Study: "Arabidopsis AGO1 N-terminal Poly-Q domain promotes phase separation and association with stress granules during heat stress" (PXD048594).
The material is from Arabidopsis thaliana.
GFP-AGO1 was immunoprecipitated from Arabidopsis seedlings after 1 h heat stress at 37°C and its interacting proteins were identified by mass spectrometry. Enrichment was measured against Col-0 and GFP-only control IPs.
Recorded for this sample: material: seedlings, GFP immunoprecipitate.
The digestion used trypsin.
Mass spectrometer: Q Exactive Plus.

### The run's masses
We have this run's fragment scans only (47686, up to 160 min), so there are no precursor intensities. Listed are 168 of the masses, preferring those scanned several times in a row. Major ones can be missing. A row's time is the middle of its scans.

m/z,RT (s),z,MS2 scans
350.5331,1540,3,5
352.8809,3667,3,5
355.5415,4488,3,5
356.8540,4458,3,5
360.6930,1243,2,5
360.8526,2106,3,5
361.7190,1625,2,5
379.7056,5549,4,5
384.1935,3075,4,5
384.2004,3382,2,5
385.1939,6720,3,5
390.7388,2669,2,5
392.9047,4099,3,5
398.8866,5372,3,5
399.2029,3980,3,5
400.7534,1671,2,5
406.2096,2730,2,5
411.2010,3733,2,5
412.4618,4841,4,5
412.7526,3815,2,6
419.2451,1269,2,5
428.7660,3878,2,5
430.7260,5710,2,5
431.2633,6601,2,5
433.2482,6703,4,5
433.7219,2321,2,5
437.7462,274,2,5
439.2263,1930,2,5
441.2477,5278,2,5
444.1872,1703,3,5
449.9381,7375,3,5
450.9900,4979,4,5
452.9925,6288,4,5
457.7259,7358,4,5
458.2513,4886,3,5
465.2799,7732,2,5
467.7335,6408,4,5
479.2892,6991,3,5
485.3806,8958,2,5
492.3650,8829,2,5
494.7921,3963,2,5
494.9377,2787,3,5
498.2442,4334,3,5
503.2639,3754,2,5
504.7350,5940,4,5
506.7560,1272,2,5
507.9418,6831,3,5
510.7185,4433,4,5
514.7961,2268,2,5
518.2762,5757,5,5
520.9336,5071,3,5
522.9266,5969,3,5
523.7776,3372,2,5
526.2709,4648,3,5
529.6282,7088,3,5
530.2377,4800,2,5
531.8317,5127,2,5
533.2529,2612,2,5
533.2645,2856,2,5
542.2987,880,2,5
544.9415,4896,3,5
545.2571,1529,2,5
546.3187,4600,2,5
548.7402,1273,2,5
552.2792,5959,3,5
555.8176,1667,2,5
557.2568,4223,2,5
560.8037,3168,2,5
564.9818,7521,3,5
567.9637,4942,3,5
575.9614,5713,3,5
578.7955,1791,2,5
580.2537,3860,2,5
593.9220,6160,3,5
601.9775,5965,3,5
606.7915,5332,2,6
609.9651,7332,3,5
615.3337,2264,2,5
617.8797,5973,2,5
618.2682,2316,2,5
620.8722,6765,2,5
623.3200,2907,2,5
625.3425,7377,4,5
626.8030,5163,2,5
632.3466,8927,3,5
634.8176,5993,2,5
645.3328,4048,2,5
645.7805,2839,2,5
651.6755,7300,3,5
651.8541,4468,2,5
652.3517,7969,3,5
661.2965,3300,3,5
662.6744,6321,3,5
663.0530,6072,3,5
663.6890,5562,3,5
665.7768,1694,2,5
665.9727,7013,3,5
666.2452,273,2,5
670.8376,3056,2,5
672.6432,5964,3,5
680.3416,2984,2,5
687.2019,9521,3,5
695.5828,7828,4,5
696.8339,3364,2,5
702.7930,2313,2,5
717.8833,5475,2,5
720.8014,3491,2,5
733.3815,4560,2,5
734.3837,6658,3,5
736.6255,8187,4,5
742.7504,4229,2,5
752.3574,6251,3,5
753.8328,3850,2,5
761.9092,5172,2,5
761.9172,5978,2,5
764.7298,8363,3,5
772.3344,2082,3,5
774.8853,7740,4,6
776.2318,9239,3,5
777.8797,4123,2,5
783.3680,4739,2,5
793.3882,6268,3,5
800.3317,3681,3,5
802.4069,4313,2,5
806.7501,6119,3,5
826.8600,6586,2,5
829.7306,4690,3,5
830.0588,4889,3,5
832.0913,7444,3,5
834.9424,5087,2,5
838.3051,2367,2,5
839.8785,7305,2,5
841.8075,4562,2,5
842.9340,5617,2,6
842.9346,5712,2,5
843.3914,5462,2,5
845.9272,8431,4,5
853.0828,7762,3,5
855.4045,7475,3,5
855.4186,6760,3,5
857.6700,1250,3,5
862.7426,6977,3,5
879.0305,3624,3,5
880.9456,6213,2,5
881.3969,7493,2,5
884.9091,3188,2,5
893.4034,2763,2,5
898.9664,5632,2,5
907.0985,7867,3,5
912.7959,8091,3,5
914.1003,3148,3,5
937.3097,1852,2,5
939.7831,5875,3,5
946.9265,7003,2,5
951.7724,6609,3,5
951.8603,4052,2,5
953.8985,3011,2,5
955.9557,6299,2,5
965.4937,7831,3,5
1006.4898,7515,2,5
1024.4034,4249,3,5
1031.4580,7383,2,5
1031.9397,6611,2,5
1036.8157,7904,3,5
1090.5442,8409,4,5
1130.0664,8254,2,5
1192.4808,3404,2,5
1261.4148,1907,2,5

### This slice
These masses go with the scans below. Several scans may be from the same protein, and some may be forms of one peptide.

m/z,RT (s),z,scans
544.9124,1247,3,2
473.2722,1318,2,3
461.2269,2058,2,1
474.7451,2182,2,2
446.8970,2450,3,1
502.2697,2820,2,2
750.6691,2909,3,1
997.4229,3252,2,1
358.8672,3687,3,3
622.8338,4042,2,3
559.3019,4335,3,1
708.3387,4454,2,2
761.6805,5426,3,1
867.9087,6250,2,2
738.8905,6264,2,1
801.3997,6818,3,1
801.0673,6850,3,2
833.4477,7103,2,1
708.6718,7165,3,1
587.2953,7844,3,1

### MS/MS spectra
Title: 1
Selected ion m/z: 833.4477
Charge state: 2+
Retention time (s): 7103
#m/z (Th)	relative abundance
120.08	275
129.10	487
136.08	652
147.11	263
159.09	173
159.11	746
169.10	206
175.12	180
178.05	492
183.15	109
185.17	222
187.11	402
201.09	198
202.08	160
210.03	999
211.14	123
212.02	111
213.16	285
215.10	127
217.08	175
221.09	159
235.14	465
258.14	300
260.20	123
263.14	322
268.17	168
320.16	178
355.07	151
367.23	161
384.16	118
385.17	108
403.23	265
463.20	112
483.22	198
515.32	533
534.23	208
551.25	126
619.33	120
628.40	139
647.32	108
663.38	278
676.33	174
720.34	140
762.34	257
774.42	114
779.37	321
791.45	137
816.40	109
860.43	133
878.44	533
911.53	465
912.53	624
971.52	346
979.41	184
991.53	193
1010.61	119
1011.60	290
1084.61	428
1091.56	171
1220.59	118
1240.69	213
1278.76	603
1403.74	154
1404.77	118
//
Putative peptide: VYYGVLNNDLPSAIK [0.99]
From: Probable receptor-like protein kinase At2g47060 (At2g47060, O80719)
Ion assignments: 129.10 is y1-18 | 136.08 is Imm-Y | 147.11 is y1 | 235.14 is a2 | 260.20 is y2 | 263.14 is b2 | 320.16 is internal-YGV | 384.16 is internal-YYG | 483.22 is b4 | 515.32 is y5 | 628.40 is y6 | 971.52 is y9 | 1084.61 is y10 | 1240.69 is y12 | 1403.74 is y13

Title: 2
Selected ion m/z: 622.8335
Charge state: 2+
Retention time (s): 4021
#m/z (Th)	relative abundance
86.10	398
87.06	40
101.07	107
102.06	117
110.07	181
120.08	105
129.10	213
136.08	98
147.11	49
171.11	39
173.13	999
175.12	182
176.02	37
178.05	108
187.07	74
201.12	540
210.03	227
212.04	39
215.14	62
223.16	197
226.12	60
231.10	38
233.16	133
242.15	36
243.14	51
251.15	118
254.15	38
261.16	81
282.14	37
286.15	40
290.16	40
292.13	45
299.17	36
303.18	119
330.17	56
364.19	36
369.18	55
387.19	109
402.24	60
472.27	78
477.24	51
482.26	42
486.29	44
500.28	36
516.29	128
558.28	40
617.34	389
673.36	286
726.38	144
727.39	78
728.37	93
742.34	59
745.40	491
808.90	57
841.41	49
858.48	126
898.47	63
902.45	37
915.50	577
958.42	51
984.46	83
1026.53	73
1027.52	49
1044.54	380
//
Putative peptide: SLEGLQTNVQR [0.99]
From: Large ribosomal subunit protein eL13z (RPL13B, P41127)
Ion assignments: 86.10 is Imm-L/I | 87.06 is Imm-N | 101.07 is Imm-Q | 102.06 is Imm-E | 171.11 is internal-GL | 173.13 is a2 | 175.12 is y1 | 187.07 is internal-EG | 201.12 is b2 | 215.14 is internal-LE-28 | 242.15 is internal-LQ | 243.14 is internal-LE | 286.15 is y2-17 | 299.17 is internal-GLQ | 303.18 is y2 | 330.17 is b3 | 364.19 is y6-18(2+) | 369.18 is b4-18 | 387.19 is b4 | 402.24 is y3 | 472.27 is a5 | 482.26 is b5-18 | 500.28 is b5 | 516.29 is y4 | 617.34 is y5 | 727.39 is y6-18 | 728.37 is y6-17 | 745.40 is y6 | 858.48 is y7 | 898.47 is y8-17 | 915.50 is y8 | 1026.53 is y9-18 | 1027.52 is y9-17 | 1044.54 is y9

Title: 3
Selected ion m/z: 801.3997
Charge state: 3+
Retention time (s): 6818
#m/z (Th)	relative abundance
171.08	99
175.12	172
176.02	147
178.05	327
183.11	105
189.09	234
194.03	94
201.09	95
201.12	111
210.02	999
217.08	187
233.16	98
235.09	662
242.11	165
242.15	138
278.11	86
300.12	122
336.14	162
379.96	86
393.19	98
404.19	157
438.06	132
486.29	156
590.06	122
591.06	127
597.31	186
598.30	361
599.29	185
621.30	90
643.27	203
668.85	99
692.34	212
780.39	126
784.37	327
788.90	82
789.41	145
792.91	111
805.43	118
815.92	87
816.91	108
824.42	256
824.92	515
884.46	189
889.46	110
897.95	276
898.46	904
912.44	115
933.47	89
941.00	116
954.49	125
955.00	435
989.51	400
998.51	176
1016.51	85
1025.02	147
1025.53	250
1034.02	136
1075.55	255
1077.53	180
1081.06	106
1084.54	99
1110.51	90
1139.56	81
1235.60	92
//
Putative peptide: FLSNHGPLAN(+0.98)RQPGSAFISATSE [0.70] / FLSNHGPLANRQ(+0.98)PGSAFISATSE [0.10]
From: Large ribosomal subunit protein uL16x (RPL10C, Q93W22)
Ion assignments, assuming the first: 171.08 is internal-TS-18 | 183.11 is internal-LS-18 | 189.09 is internal-TS | 201.12 is internal-LS | 217.08 is y2-18 | 233.16 is a2 | 235.09 is y2 | 242.11 is internal-PGS | 336.14 is y3 | 599.29 is b5 | 668.85 is b12(2+) | 780.39 is b15-18(2+) | 789.41 is b15(2+) | 815.92 is b16-18(2+) | 816.91 is y16-17(2+) | 824.92 is b16(2+) | 889.46 is b17-18(2+) | 898.46 is b17(2+) | 912.44 is y9 | 955.00 is b18(2+) | 989.51 is b19-18(2+) | 998.51 is b19(2+) | 1025.02 is b20-18(2+) | 1025.53 is b20-17(2+) | 1034.02 is b20(2+) | 1075.55 is b21-18(2+) | 1084.54 is b21(2+)

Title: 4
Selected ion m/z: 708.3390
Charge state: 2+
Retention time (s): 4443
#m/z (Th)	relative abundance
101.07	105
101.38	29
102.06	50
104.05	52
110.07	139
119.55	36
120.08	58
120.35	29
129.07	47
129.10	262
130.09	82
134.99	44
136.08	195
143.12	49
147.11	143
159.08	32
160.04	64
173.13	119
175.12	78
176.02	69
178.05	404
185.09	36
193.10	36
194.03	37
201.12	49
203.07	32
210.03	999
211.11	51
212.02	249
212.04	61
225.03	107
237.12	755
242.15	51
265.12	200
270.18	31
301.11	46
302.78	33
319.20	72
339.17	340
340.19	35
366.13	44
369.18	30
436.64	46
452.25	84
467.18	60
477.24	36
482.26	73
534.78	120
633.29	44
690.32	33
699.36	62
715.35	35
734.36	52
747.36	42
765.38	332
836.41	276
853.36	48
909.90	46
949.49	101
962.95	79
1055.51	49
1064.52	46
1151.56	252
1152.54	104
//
Putative peptide: TYSDLAGPEYTAK [0.99]
From: Mitochondrial phosphate carrier protein 3, mitochondrial (MPT3, Q9FMU6)
Ion assignments: 102.06 is Imm-E | 129.10 is y1-18 | 130.09 is y1-17 | 136.08 is Imm-Y | 147.11 is y1 | 201.12 is y2-17 | 237.12 is a2 | 242.15 is internal-LAG | 265.12 is b2 | 319.20 is y3 | 366.13 is internal-YSD | 467.18 is b4 | 482.26 is y4 | 633.29 is b6-18 | 690.32 is b7-18 | 747.36 is y7-18 | 765.38 is y7 | 836.41 is y8 | 949.49 is y9 | 1064.52 is y10 | 1151.56 is y11

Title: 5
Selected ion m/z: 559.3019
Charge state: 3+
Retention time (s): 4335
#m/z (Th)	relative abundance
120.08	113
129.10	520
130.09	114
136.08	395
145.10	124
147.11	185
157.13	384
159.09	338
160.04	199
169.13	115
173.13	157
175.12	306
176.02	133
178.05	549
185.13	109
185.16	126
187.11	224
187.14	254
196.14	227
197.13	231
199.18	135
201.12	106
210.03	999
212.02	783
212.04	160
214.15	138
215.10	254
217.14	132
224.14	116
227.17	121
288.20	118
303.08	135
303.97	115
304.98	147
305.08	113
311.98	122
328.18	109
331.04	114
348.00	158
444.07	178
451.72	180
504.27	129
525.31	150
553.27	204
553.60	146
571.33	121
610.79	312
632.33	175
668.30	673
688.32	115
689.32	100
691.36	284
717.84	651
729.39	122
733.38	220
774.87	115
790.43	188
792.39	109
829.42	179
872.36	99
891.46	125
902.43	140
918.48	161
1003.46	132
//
Putative peptide: none found

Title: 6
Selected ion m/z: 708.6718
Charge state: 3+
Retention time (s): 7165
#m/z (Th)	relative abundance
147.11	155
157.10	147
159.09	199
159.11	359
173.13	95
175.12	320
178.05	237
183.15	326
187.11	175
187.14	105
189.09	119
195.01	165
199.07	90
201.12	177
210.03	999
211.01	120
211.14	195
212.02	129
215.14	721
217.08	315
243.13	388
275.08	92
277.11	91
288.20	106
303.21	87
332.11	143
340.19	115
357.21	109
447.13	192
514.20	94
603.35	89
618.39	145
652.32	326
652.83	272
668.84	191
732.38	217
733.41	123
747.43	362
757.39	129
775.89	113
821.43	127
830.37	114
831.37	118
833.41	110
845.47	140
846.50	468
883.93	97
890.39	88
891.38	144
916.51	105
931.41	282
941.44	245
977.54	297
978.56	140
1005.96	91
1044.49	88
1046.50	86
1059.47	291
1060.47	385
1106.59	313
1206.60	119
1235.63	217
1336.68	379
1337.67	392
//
Putative peptide: IEDTDDVTEEMVETTLKR [0.99]
From: Cycloartenol synthase (CAS1, P38605)
Ion assignments: 175.12 is y1 | 215.14 is a2 | 243.13 is b2 | 303.21 is y2 | 447.13 is internal-DTDD | 618.39 is y5 | 668.84 is y11(2+) | 747.43 is y6 | 775.89 is y13(2+) | 833.41 is y14(2+) | 846.50 is y7 | 883.93 is y15(2+) | 941.44 is y16(2+) | 977.54 is y8 | 1005.96 is y17(2+) | 1106.59 is y9 | 1235.63 is y10 | 1336.68 is y11 | 1337.67 is y11 isotope

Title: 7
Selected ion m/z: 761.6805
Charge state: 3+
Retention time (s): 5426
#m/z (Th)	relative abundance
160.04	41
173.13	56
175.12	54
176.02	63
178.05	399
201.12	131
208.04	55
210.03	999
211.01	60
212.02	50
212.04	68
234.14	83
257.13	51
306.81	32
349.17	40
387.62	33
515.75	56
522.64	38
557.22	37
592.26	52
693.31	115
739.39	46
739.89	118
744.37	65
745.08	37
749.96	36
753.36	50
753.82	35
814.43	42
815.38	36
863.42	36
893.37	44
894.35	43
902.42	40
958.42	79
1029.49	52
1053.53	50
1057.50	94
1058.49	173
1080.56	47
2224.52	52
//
Putative peptide: unknown

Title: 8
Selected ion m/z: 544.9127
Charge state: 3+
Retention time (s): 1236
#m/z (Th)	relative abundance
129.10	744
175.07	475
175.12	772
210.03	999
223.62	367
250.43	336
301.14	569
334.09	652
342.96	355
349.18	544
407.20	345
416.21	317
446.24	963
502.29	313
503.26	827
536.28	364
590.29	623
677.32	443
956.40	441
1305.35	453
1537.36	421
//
Putative peptide: DSSVHSQAGSSSGPSSR [0.90]
From: Nuclear pore complex protein NUP155 (NUP155, F4HXV6)
Ion assignments: 175.07 is a2 | 175.12 is y1 | 223.62 is y4(2+) | 349.18 is y3 | 446.24 is y4 | 503.26 is y5 | 590.29 is y6 | 677.32 is y7 | 956.40 is b10

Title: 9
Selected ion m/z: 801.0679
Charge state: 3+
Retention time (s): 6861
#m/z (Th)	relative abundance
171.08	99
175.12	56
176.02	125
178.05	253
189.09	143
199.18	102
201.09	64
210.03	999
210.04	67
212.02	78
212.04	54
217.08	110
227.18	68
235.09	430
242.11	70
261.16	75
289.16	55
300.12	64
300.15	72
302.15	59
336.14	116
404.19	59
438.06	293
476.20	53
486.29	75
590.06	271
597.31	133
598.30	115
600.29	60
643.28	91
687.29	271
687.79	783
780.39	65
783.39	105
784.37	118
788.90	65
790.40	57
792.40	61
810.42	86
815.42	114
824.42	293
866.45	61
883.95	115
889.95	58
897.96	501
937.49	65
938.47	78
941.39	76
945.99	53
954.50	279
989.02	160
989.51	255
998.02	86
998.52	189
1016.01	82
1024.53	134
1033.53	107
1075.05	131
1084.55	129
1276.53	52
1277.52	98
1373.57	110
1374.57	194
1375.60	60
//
Putative peptide: FLSNHGPLANRQPGSAFISATSE [0.99]
From: Large ribosomal subunit protein uL16x (RPL10C, Q93W22)
Ion assignments: 217.08 is y2-18 | 235.09 is y2 | 242.11 is internal-PGS | 261.16 is b2 | 300.15 is b5(2+) | 336.14 is y3 | 476.20 is y5-18 | 780.39 is b15-17(2+) | 788.90 is b15(2+) | 815.42 is b16-18(2+) | 824.42 is b16(2+) | 866.45 is b8 | 897.96 is b17(2+) | 937.49 is b9 | 945.99 is b18-17(2+) | 954.50 is b18(2+) | 989.02 is b19-18(2+) | 989.51 is b19-17(2+) | 998.02 is b19(2+) | 998.52 is b19(2+) isotope | 1024.53 is b20-18(2+) | 1033.53 is b20(2+) | 1075.05 is b21-18(2+)

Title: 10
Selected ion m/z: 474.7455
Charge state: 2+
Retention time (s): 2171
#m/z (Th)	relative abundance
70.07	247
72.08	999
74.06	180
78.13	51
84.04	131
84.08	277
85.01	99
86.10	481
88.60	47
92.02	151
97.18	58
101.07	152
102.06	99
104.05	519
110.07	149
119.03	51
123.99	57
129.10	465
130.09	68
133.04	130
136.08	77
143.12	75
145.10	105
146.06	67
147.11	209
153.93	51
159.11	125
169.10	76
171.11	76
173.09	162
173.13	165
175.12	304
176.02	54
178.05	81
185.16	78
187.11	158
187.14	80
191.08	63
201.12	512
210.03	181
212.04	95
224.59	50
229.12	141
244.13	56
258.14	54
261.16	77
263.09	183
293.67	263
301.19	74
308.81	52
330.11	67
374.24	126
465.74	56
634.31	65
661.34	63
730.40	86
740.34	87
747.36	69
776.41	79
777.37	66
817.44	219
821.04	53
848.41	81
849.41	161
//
Putative peptide: VSQEMINK [0.99]
From: At5g11330 (At5g11330, Q9LFM4)
Ion assignments: 72.08 is Imm-V | 84.04 is Imm-E-18 | 84.08 is Imm-K-17 | 86.10 is Imm-L/I | 101.07 is Imm-Q | 102.06 is Imm-E | 104.05 is Imm-M | 129.10 is y1-18 | 130.09 is y1-17 | 147.11 is y1 | 159.11 is a2 | 169.10 is b2-18 | 187.11 is b2 | 244.13 is y2-17 | 261.16 is y2 | 374.24 is y3 | 465.74 is precursor-18(2+) | 849.41 is y7

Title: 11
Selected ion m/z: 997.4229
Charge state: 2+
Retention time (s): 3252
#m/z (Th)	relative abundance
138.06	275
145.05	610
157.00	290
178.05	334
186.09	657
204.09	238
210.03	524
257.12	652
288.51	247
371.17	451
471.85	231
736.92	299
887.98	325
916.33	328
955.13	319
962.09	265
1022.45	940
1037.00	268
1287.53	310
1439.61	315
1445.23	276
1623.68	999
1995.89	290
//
Putative peptide: NAANPSSDNTPSDSGDVMSK [0.90]
From: Small ribosomal subunit protein mS75 (GCD1, Q9LVA9)
Ion assignments: 186.09 is b2 | 257.12 is b3 | 371.17 is b4 | 1022.45 is y10 | 1439.61 is y14 | 1623.68 is y16

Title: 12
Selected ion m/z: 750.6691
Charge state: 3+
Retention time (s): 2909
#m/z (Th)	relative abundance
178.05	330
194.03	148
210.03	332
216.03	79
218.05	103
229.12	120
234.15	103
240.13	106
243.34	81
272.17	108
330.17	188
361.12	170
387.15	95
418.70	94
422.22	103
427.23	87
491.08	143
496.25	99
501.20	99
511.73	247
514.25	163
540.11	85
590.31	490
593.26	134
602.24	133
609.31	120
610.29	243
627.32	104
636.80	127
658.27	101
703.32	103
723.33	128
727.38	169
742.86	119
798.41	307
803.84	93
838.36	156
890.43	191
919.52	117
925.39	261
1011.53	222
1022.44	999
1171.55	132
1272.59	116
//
Putative peptide: QKNAANPSSDNTPSDSGDVMSK [0.90]
From: Small ribosomal subunit protein mS75 (GCD1, Q9LVA9)
Ion assignments: 234.15 is y2 | 240.13 is b2-17 | 387.15 is internal-PSSD | 496.25 is b5-17 | 511.73 is y10(2+) | 602.24 is internal-PSSDNT | 609.31 is b6-18 | 610.29 is b6-17 | 627.32 is b6 | 723.33 is y7 | 803.84 is y16-17(2+) | 838.36 is y8 | 925.39 is y9 | 1022.44 is y10

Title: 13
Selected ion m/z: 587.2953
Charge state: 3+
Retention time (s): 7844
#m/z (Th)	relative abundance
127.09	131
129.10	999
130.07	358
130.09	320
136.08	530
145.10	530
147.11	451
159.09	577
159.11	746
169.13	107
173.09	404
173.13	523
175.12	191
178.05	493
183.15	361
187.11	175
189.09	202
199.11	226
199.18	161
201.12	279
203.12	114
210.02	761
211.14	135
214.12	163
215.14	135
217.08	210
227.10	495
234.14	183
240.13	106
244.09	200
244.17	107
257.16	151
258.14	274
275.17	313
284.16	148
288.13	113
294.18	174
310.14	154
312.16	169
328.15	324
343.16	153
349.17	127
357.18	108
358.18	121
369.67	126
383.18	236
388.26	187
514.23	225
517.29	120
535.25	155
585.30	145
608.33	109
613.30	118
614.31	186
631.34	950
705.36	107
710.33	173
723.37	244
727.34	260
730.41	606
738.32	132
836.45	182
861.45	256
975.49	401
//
Putative peptide: ATPETWVNMVNEIQK [0.99]
From: Glycosyl hydrolase family protein (BGLC1, A0A1P8BG25)
Ion assignments: 129.10 is y1-18 | 130.09 is y1-17 | 145.10 is a2 | 147.11 is y1 | 159.09 is Imm-W | 173.09 is b2 | 257.16 is y2-18 | 258.14 is y2-17 | 275.17 is y2 | 310.14 is internal-TPE-18 | 328.15 is internal-TPE | 343.16 is internal-VNE | 357.18 is internal-NEI | 388.26 is y3 | 514.23 is internal-PETW | 517.29 is y4 | 613.30 is internal-PETWV | 614.31 is y5-17 | 631.34 is y5 | 727.34 is internal-PETWVN | 730.41 is y6 | 861.45 is y7 | 975.49 is y8

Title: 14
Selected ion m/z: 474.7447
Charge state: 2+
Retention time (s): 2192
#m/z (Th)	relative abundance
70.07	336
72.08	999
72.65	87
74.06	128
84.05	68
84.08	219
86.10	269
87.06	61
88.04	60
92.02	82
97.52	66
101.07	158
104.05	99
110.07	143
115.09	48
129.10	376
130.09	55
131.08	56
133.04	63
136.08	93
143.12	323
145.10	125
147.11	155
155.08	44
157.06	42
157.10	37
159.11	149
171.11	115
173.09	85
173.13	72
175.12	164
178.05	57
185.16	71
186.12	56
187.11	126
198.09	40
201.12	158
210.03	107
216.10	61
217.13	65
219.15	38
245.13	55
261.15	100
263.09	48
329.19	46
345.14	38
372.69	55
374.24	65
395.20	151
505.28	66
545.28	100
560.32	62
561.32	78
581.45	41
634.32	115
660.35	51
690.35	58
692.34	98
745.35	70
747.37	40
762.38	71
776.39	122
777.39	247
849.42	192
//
The same precursor as scan 10 and at about the same time. Shared peaks include scan 10's b2, y1, y2, y3 and y7.
Putative peptide: VSQEMINK [0.99]
From: At5g11330 (At5g11330, Q9LFM4)
Ion assignments: 72.08 is Imm-V | 84.05 is Imm-E-18 | 84.08 is Imm-K-17 | 86.10 is Imm-L/I | 87.06 is Imm-N | 101.07 is Imm-Q | 104.05 is Imm-M | 129.10 is y1-18 | 130.09 is y1-17 | 147.11 is y1 | 159.11 is a2 | 187.11 is b2 | 261.15 is y2 | 345.14 is internal-SQE | 372.69 is y6-18(2+) | 374.24 is y3 | 505.28 is y4 | 634.32 is y5 | 745.35 is y6-17 | 762.38 is y6 | 849.42 is y7

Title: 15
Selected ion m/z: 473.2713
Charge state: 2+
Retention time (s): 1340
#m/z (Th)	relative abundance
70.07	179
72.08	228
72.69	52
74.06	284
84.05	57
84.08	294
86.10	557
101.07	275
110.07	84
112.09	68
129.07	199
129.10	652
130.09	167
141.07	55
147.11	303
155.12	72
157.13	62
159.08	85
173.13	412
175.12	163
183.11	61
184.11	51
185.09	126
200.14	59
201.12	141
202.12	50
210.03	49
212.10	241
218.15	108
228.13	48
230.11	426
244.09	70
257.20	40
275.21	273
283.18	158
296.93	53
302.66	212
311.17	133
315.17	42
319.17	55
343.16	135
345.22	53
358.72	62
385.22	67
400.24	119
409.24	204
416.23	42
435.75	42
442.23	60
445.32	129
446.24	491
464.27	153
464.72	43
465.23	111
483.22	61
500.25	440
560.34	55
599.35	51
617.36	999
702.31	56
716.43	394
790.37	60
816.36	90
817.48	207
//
Putative peptide: GATVGDAVKK [0.99]
From: Mitochondrial phosphate carrier protein 3, mitochondrial (MPT3, Q9FMU6)
Ion assignments: 72.08 is Imm-V | 74.06 is Imm-T | 84.08 is Imm-K-17 | 101.07 is a2 | 129.07 is b2 | 129.10 is y1-18 | 130.09 is y1-17 | 147.11 is y1 | 173.13 is internal-TV-28 | 183.11 is internal-TV-18 | 201.12 is internal-TV | 202.12 is a3 | 212.10 is b3-18 | 230.11 is b3 | 244.09 is internal-GDA | 257.20 is y2-18 | 275.21 is y2 | 311.17 is b4-18 | 343.16 is internal-VGDA | 358.72 is y7(2+) | 400.24 is y8-18(2+) | 409.24 is y8(2+) | 435.75 is y9-18(2+) | 445.32 is y4 | 464.27 is precursor-18(2+) | 483.22 is b6-18 | 560.34 is y5 | 599.35 is y6-18 | 617.36 is y6 | 716.43 is y7 | 817.48 is y8

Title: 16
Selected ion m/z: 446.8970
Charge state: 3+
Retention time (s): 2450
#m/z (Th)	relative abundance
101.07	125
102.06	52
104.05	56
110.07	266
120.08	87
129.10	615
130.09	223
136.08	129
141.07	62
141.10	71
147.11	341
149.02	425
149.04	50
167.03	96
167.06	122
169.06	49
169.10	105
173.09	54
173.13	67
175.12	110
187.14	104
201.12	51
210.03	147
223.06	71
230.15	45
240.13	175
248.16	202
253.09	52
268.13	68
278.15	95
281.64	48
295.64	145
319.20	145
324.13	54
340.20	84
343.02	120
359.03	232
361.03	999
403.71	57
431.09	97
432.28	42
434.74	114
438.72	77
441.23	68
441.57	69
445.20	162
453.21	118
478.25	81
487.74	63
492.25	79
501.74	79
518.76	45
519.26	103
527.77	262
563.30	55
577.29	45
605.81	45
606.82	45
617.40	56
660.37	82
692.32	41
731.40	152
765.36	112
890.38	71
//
Putative peptide: QGVADHANNLATK [0.99]
From: Dihydrolipoyl dehydrogenase 1, chloroplastic (LPD1, A8MS68)
Ion assignments: 101.07 is a1 | 110.07 is Imm-H | 129.10 is y1-18 | 130.09 is y1-17 | 147.11 is y1 | 169.06 is b2-17 | 230.15 is y2-18 | 248.16 is y2 | 268.13 is b3-17 | 295.64 is b6-18(2+) | 319.20 is y3 | 324.13 is internal-ADH | 432.28 is y4 | 434.74 is y8(2+) | 445.20 is b9-18(2+) | 453.21 is b5-18 | 492.25 is y9(2+) | 501.74 is b10-18(2+) | 518.76 is y10-18(2+) | 519.26 is y10-17(2+) | 527.77 is y10(2+) | 605.81 is y12(2+) | 660.37 is y6 | 731.40 is y7 | 890.38 is b9-17

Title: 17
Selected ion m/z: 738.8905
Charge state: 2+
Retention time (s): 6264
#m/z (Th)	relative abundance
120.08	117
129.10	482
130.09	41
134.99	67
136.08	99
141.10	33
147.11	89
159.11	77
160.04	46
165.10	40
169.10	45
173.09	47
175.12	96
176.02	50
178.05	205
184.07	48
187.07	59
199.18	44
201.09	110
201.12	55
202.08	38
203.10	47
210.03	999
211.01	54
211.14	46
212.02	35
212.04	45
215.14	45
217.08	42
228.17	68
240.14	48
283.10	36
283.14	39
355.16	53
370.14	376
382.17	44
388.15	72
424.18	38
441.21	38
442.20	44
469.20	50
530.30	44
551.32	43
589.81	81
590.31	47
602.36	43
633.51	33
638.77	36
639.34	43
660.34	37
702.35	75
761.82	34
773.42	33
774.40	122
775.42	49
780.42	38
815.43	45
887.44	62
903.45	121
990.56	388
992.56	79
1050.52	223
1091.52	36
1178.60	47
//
Putative peptide: DANSVPLASAYGLAK [0.90]
From: Serine/threonine-protein phosphatase BSL2 (BSL2, Q9SJF0) (or a close relative)
Ion assignments: 129.10 is y1-18 | 130.09 is y1-17 | 136.08 is Imm-Y | 147.11 is y1 | 187.07 is b2 | 201.12 is y2-17 | 283.10 is b3-18 | 370.14 is b4-18 | 388.15 is b4 | 469.20 is b5-18 | 551.32 is y5 | 780.42 is y8 | 990.56 is y10

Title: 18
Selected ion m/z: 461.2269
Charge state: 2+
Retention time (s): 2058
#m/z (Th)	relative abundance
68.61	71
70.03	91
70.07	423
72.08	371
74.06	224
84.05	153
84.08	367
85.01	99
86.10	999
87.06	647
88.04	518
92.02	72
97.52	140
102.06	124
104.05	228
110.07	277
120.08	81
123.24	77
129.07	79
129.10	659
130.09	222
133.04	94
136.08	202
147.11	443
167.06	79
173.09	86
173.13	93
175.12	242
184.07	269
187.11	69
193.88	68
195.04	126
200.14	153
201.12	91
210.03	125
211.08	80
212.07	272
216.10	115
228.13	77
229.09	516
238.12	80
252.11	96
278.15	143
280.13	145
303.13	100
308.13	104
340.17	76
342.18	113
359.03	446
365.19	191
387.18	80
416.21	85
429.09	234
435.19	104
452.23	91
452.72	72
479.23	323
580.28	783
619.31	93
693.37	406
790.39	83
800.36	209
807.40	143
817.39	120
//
Putative peptide: NNLTNSMK [0.99]
From: Dihydrolipoyl dehydrogenase 1, chloroplastic (LPD1, A8MS68) (or a close relative)
Ion assignments: 74.06 is Imm-T | 84.08 is Imm-K-17 | 86.10 is Imm-L/I | 87.06 is a1 | 104.05 is Imm-M | 129.10 is y1-18 | 130.09 is y1-17 | 147.11 is y1 | 200.14 is internal-NL-28 | 211.08 is b2-18 | 212.07 is b2-17 | 216.10 is internal-TN | 228.13 is internal-NL | 229.09 is b2 | 278.15 is y2 | 303.13 is internal-TNS | 342.18 is b3 | 365.19 is y3 | 416.21 is internal-LTNS | 452.72 is precursor-17(2+) | 479.23 is y4 | 580.28 is y5 | 693.37 is y6 | 790.39 is y7-17 | 807.40 is y7

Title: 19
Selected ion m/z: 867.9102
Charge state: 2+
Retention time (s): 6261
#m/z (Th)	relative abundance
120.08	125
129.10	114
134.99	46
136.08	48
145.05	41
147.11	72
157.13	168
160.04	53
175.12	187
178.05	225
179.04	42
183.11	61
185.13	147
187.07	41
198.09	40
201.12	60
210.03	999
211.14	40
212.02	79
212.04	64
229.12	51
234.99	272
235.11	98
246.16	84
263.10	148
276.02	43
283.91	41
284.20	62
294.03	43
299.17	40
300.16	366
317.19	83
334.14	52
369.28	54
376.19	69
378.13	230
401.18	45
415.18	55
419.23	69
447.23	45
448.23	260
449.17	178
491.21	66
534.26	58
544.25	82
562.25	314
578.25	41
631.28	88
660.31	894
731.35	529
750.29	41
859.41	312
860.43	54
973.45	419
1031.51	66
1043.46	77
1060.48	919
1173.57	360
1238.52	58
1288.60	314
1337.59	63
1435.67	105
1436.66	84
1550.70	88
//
Putative peptide: IADFDLSNQAPDMAAR [0.99]
From: Probable receptor-like protein kinase At2g47060 (At2g47060, O80719) (or a close relative)
Ion assignments: 120.08 is Imm-F | 157.13 is a2 | 175.12 is y1 | 183.11 is internal-LS-18 | 185.13 is b2 | 187.07 is internal-AD | 201.12 is internal-LS | 229.12 is internal-DL | 235.11 is internal-DF-28 | 246.16 is y2 | 263.10 is internal-DF | 300.16 is b3 | 317.19 is y3 | 334.14 is internal-ADF | 376.19 is internal-FDL | 378.13 is internal-DFD | 401.18 is internal-SNQA | 419.23 is a4 | 447.23 is b4 | 448.23 is y4 | 449.17 is internal-ADFD | 491.21 is internal-DFDL | 534.26 is a5 | 544.25 is b5-18 | 562.25 is b5 | 660.31 is y6 | 731.35 is y7 | 859.41 is y8 | 973.45 is y9 | 1043.46 is y10-17 | 1060.48 is y10 | 1173.57 is y11 | 1288.60 is y12 | 1435.67 is y13 | 1550.70 is y14

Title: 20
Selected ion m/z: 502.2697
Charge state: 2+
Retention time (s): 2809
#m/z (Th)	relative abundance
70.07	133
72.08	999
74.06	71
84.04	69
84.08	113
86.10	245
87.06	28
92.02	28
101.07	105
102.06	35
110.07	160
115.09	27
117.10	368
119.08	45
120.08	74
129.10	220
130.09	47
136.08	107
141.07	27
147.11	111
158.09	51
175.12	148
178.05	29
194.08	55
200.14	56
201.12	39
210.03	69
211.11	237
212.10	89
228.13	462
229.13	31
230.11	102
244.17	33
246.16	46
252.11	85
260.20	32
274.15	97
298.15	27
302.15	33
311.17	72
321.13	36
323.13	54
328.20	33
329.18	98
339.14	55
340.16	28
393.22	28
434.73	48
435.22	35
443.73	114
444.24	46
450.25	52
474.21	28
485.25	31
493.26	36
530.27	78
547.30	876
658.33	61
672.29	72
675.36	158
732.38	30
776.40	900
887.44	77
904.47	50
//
Putative peptide: VQTQPGFAR [0.99]
From: Mitochondrial phosphate carrier protein 3, mitochondrial (MPT3, Q9FMU6) (or a close relative)
Ion assignments: 70.07 is Imm-P | 72.08 is Imm-V | 74.06 is Imm-T | 84.04 is Imm-Q-17 | 101.07 is Imm-Q | 120.08 is Imm-F | 158.09 is y1-17 | 175.12 is y1 | 200.14 is a2 | 211.11 is b2-17 | 212.10 is internal-QT-18 | 228.13 is b2 | 230.11 is internal-QT | 246.16 is y2 | 274.15 is y5(2+) | 302.15 is internal-PGF | 311.17 is b3-18 | 329.18 is b3 | 393.22 is y3 | 443.73 is y8-18(2+) | 450.25 is y4 | 493.26 is precursor-18(2+) | 530.27 is y5-17 | 547.30 is y5 | 658.33 is y6-17 | 675.36 is y6 | 776.40 is y7 | 887.44 is y8-17 | 904.47 is y8

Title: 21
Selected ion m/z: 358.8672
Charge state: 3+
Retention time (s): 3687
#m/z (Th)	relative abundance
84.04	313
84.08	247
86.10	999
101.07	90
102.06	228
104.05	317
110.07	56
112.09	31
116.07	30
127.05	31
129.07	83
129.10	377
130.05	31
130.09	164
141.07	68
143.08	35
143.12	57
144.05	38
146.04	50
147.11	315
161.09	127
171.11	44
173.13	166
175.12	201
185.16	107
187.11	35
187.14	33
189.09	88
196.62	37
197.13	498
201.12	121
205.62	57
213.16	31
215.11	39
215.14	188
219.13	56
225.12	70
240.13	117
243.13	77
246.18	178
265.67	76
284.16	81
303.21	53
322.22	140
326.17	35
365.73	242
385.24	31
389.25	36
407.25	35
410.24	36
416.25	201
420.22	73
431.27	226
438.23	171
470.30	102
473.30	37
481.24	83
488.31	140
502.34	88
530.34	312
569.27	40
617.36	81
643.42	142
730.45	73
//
Putative peptide: EKPTMELVK [0.90]
From: Large ribosomal subunit protein eL13z (RPL13B, P41127)
Ion assignments: 84.04 is Imm-E-18 | 84.08 is Imm-K-17 | 86.10 is Imm-L/I | 102.06 is a1 | 104.05 is Imm-M | 129.10 is y1-18 | 130.09 is y1-17 | 147.11 is y1 | 240.13 is b2-18 | 246.18 is y2 | 438.23 is b4-18 | 470.30 is y4-18 | 488.31 is y4 | 569.27 is b5-18
Probable second peptide in the scan: ELTSLVQKR [z=3] - 175.12 is y1 | 243.13 is b2 | 303.21 is y2 | 431.27 is y3 | 530.34 is y4 | 643.42 is y5 | 730.45 is y6

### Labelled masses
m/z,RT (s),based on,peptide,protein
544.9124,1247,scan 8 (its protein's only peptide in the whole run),DSSVHSQAGSSSGPSSR,NUP155 (rests on one peptide)
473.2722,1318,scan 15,GATVGDAVKK,MPT3
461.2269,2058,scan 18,NNLTNSMK,LPD1 (or a close relative)
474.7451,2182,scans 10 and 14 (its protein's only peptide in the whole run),VSQEMINK,At5g11330 (Q9LFM4) (rests on one peptide)
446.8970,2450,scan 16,QGVADHANNLATK,LPD1
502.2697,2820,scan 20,VQTQPGFAR,MPT3 (or a close relative)
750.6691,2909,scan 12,QKNAANPSSDNTPSDSGDVMSK,GCD1
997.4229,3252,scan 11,NAANPSSDNTPSDSGDVMSK,GCD1
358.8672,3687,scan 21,EKPTMELVK,RPL13B
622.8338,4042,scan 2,SLEGLQTNVQR,RPL13B
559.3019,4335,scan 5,unlabelled,-
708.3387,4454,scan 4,TYSDLAGPEYTAK,MPT3
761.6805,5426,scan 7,unlabelled,-
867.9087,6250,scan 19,IADFDLSNQAPDMAAR,At2g47060 (or a close relative)
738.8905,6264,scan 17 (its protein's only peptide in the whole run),DANSVPLASAYGLAK,BSL2 (or a close relative) (rests on one peptide)
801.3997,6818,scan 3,FLSNHGPLAN(+0.98)RQPGSAFISATSE (site uncertain),RPL10C
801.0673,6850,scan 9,FLSNHGPLANRQPGSAFISATSE,RPL10C
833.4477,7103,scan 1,VYYGVLNNDLPSAIK,At2g47060
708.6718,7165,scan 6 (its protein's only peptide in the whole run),IEDTDDVTEEMVETTLKR,CAS1 (rests on one peptide)
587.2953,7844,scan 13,ATPETWVNMVNEIQK,BGLC1

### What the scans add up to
- Scans 1 and 19: 2 peptides of Probable receptor-like protein kinase At2g47060 (At2g47060, O80719). These scans cover residues 87-101 and 219-234 of its 365 residues. 1 of the peptides could also come from a close relative.
- Scans 2 and 21: 2 peptides of Large ribosomal subunit protein eL13z (RPL13B, P41127). These scans cover residues 104-114 and 158-166 of its 206 residues.
- Scans 4, 15 and 20: 3 peptides of Mitochondrial phosphate carrier protein 3, mitochondrial (MPT3, Q9FMU6). These scans cover residues 160-172, 203-211 and 309-318 of its 375 residues. 1 of the peptides could also come from a close relative.
- Scans 11 and 12: 2 peptides of Small ribosomal subunit protein mS75 (GCD1, Q9LVA9). These scans cover residues 100-121 of its 420 residues.
- Scans 16 and 18: 2 peptides of Dihydrolipoyl dehydrogenase 1, chloroplastic (LPD1, A8MS68). These scans cover residues 166-178 and 181-188 of its 623 residues. 1 of the peptides could also come from a close relative.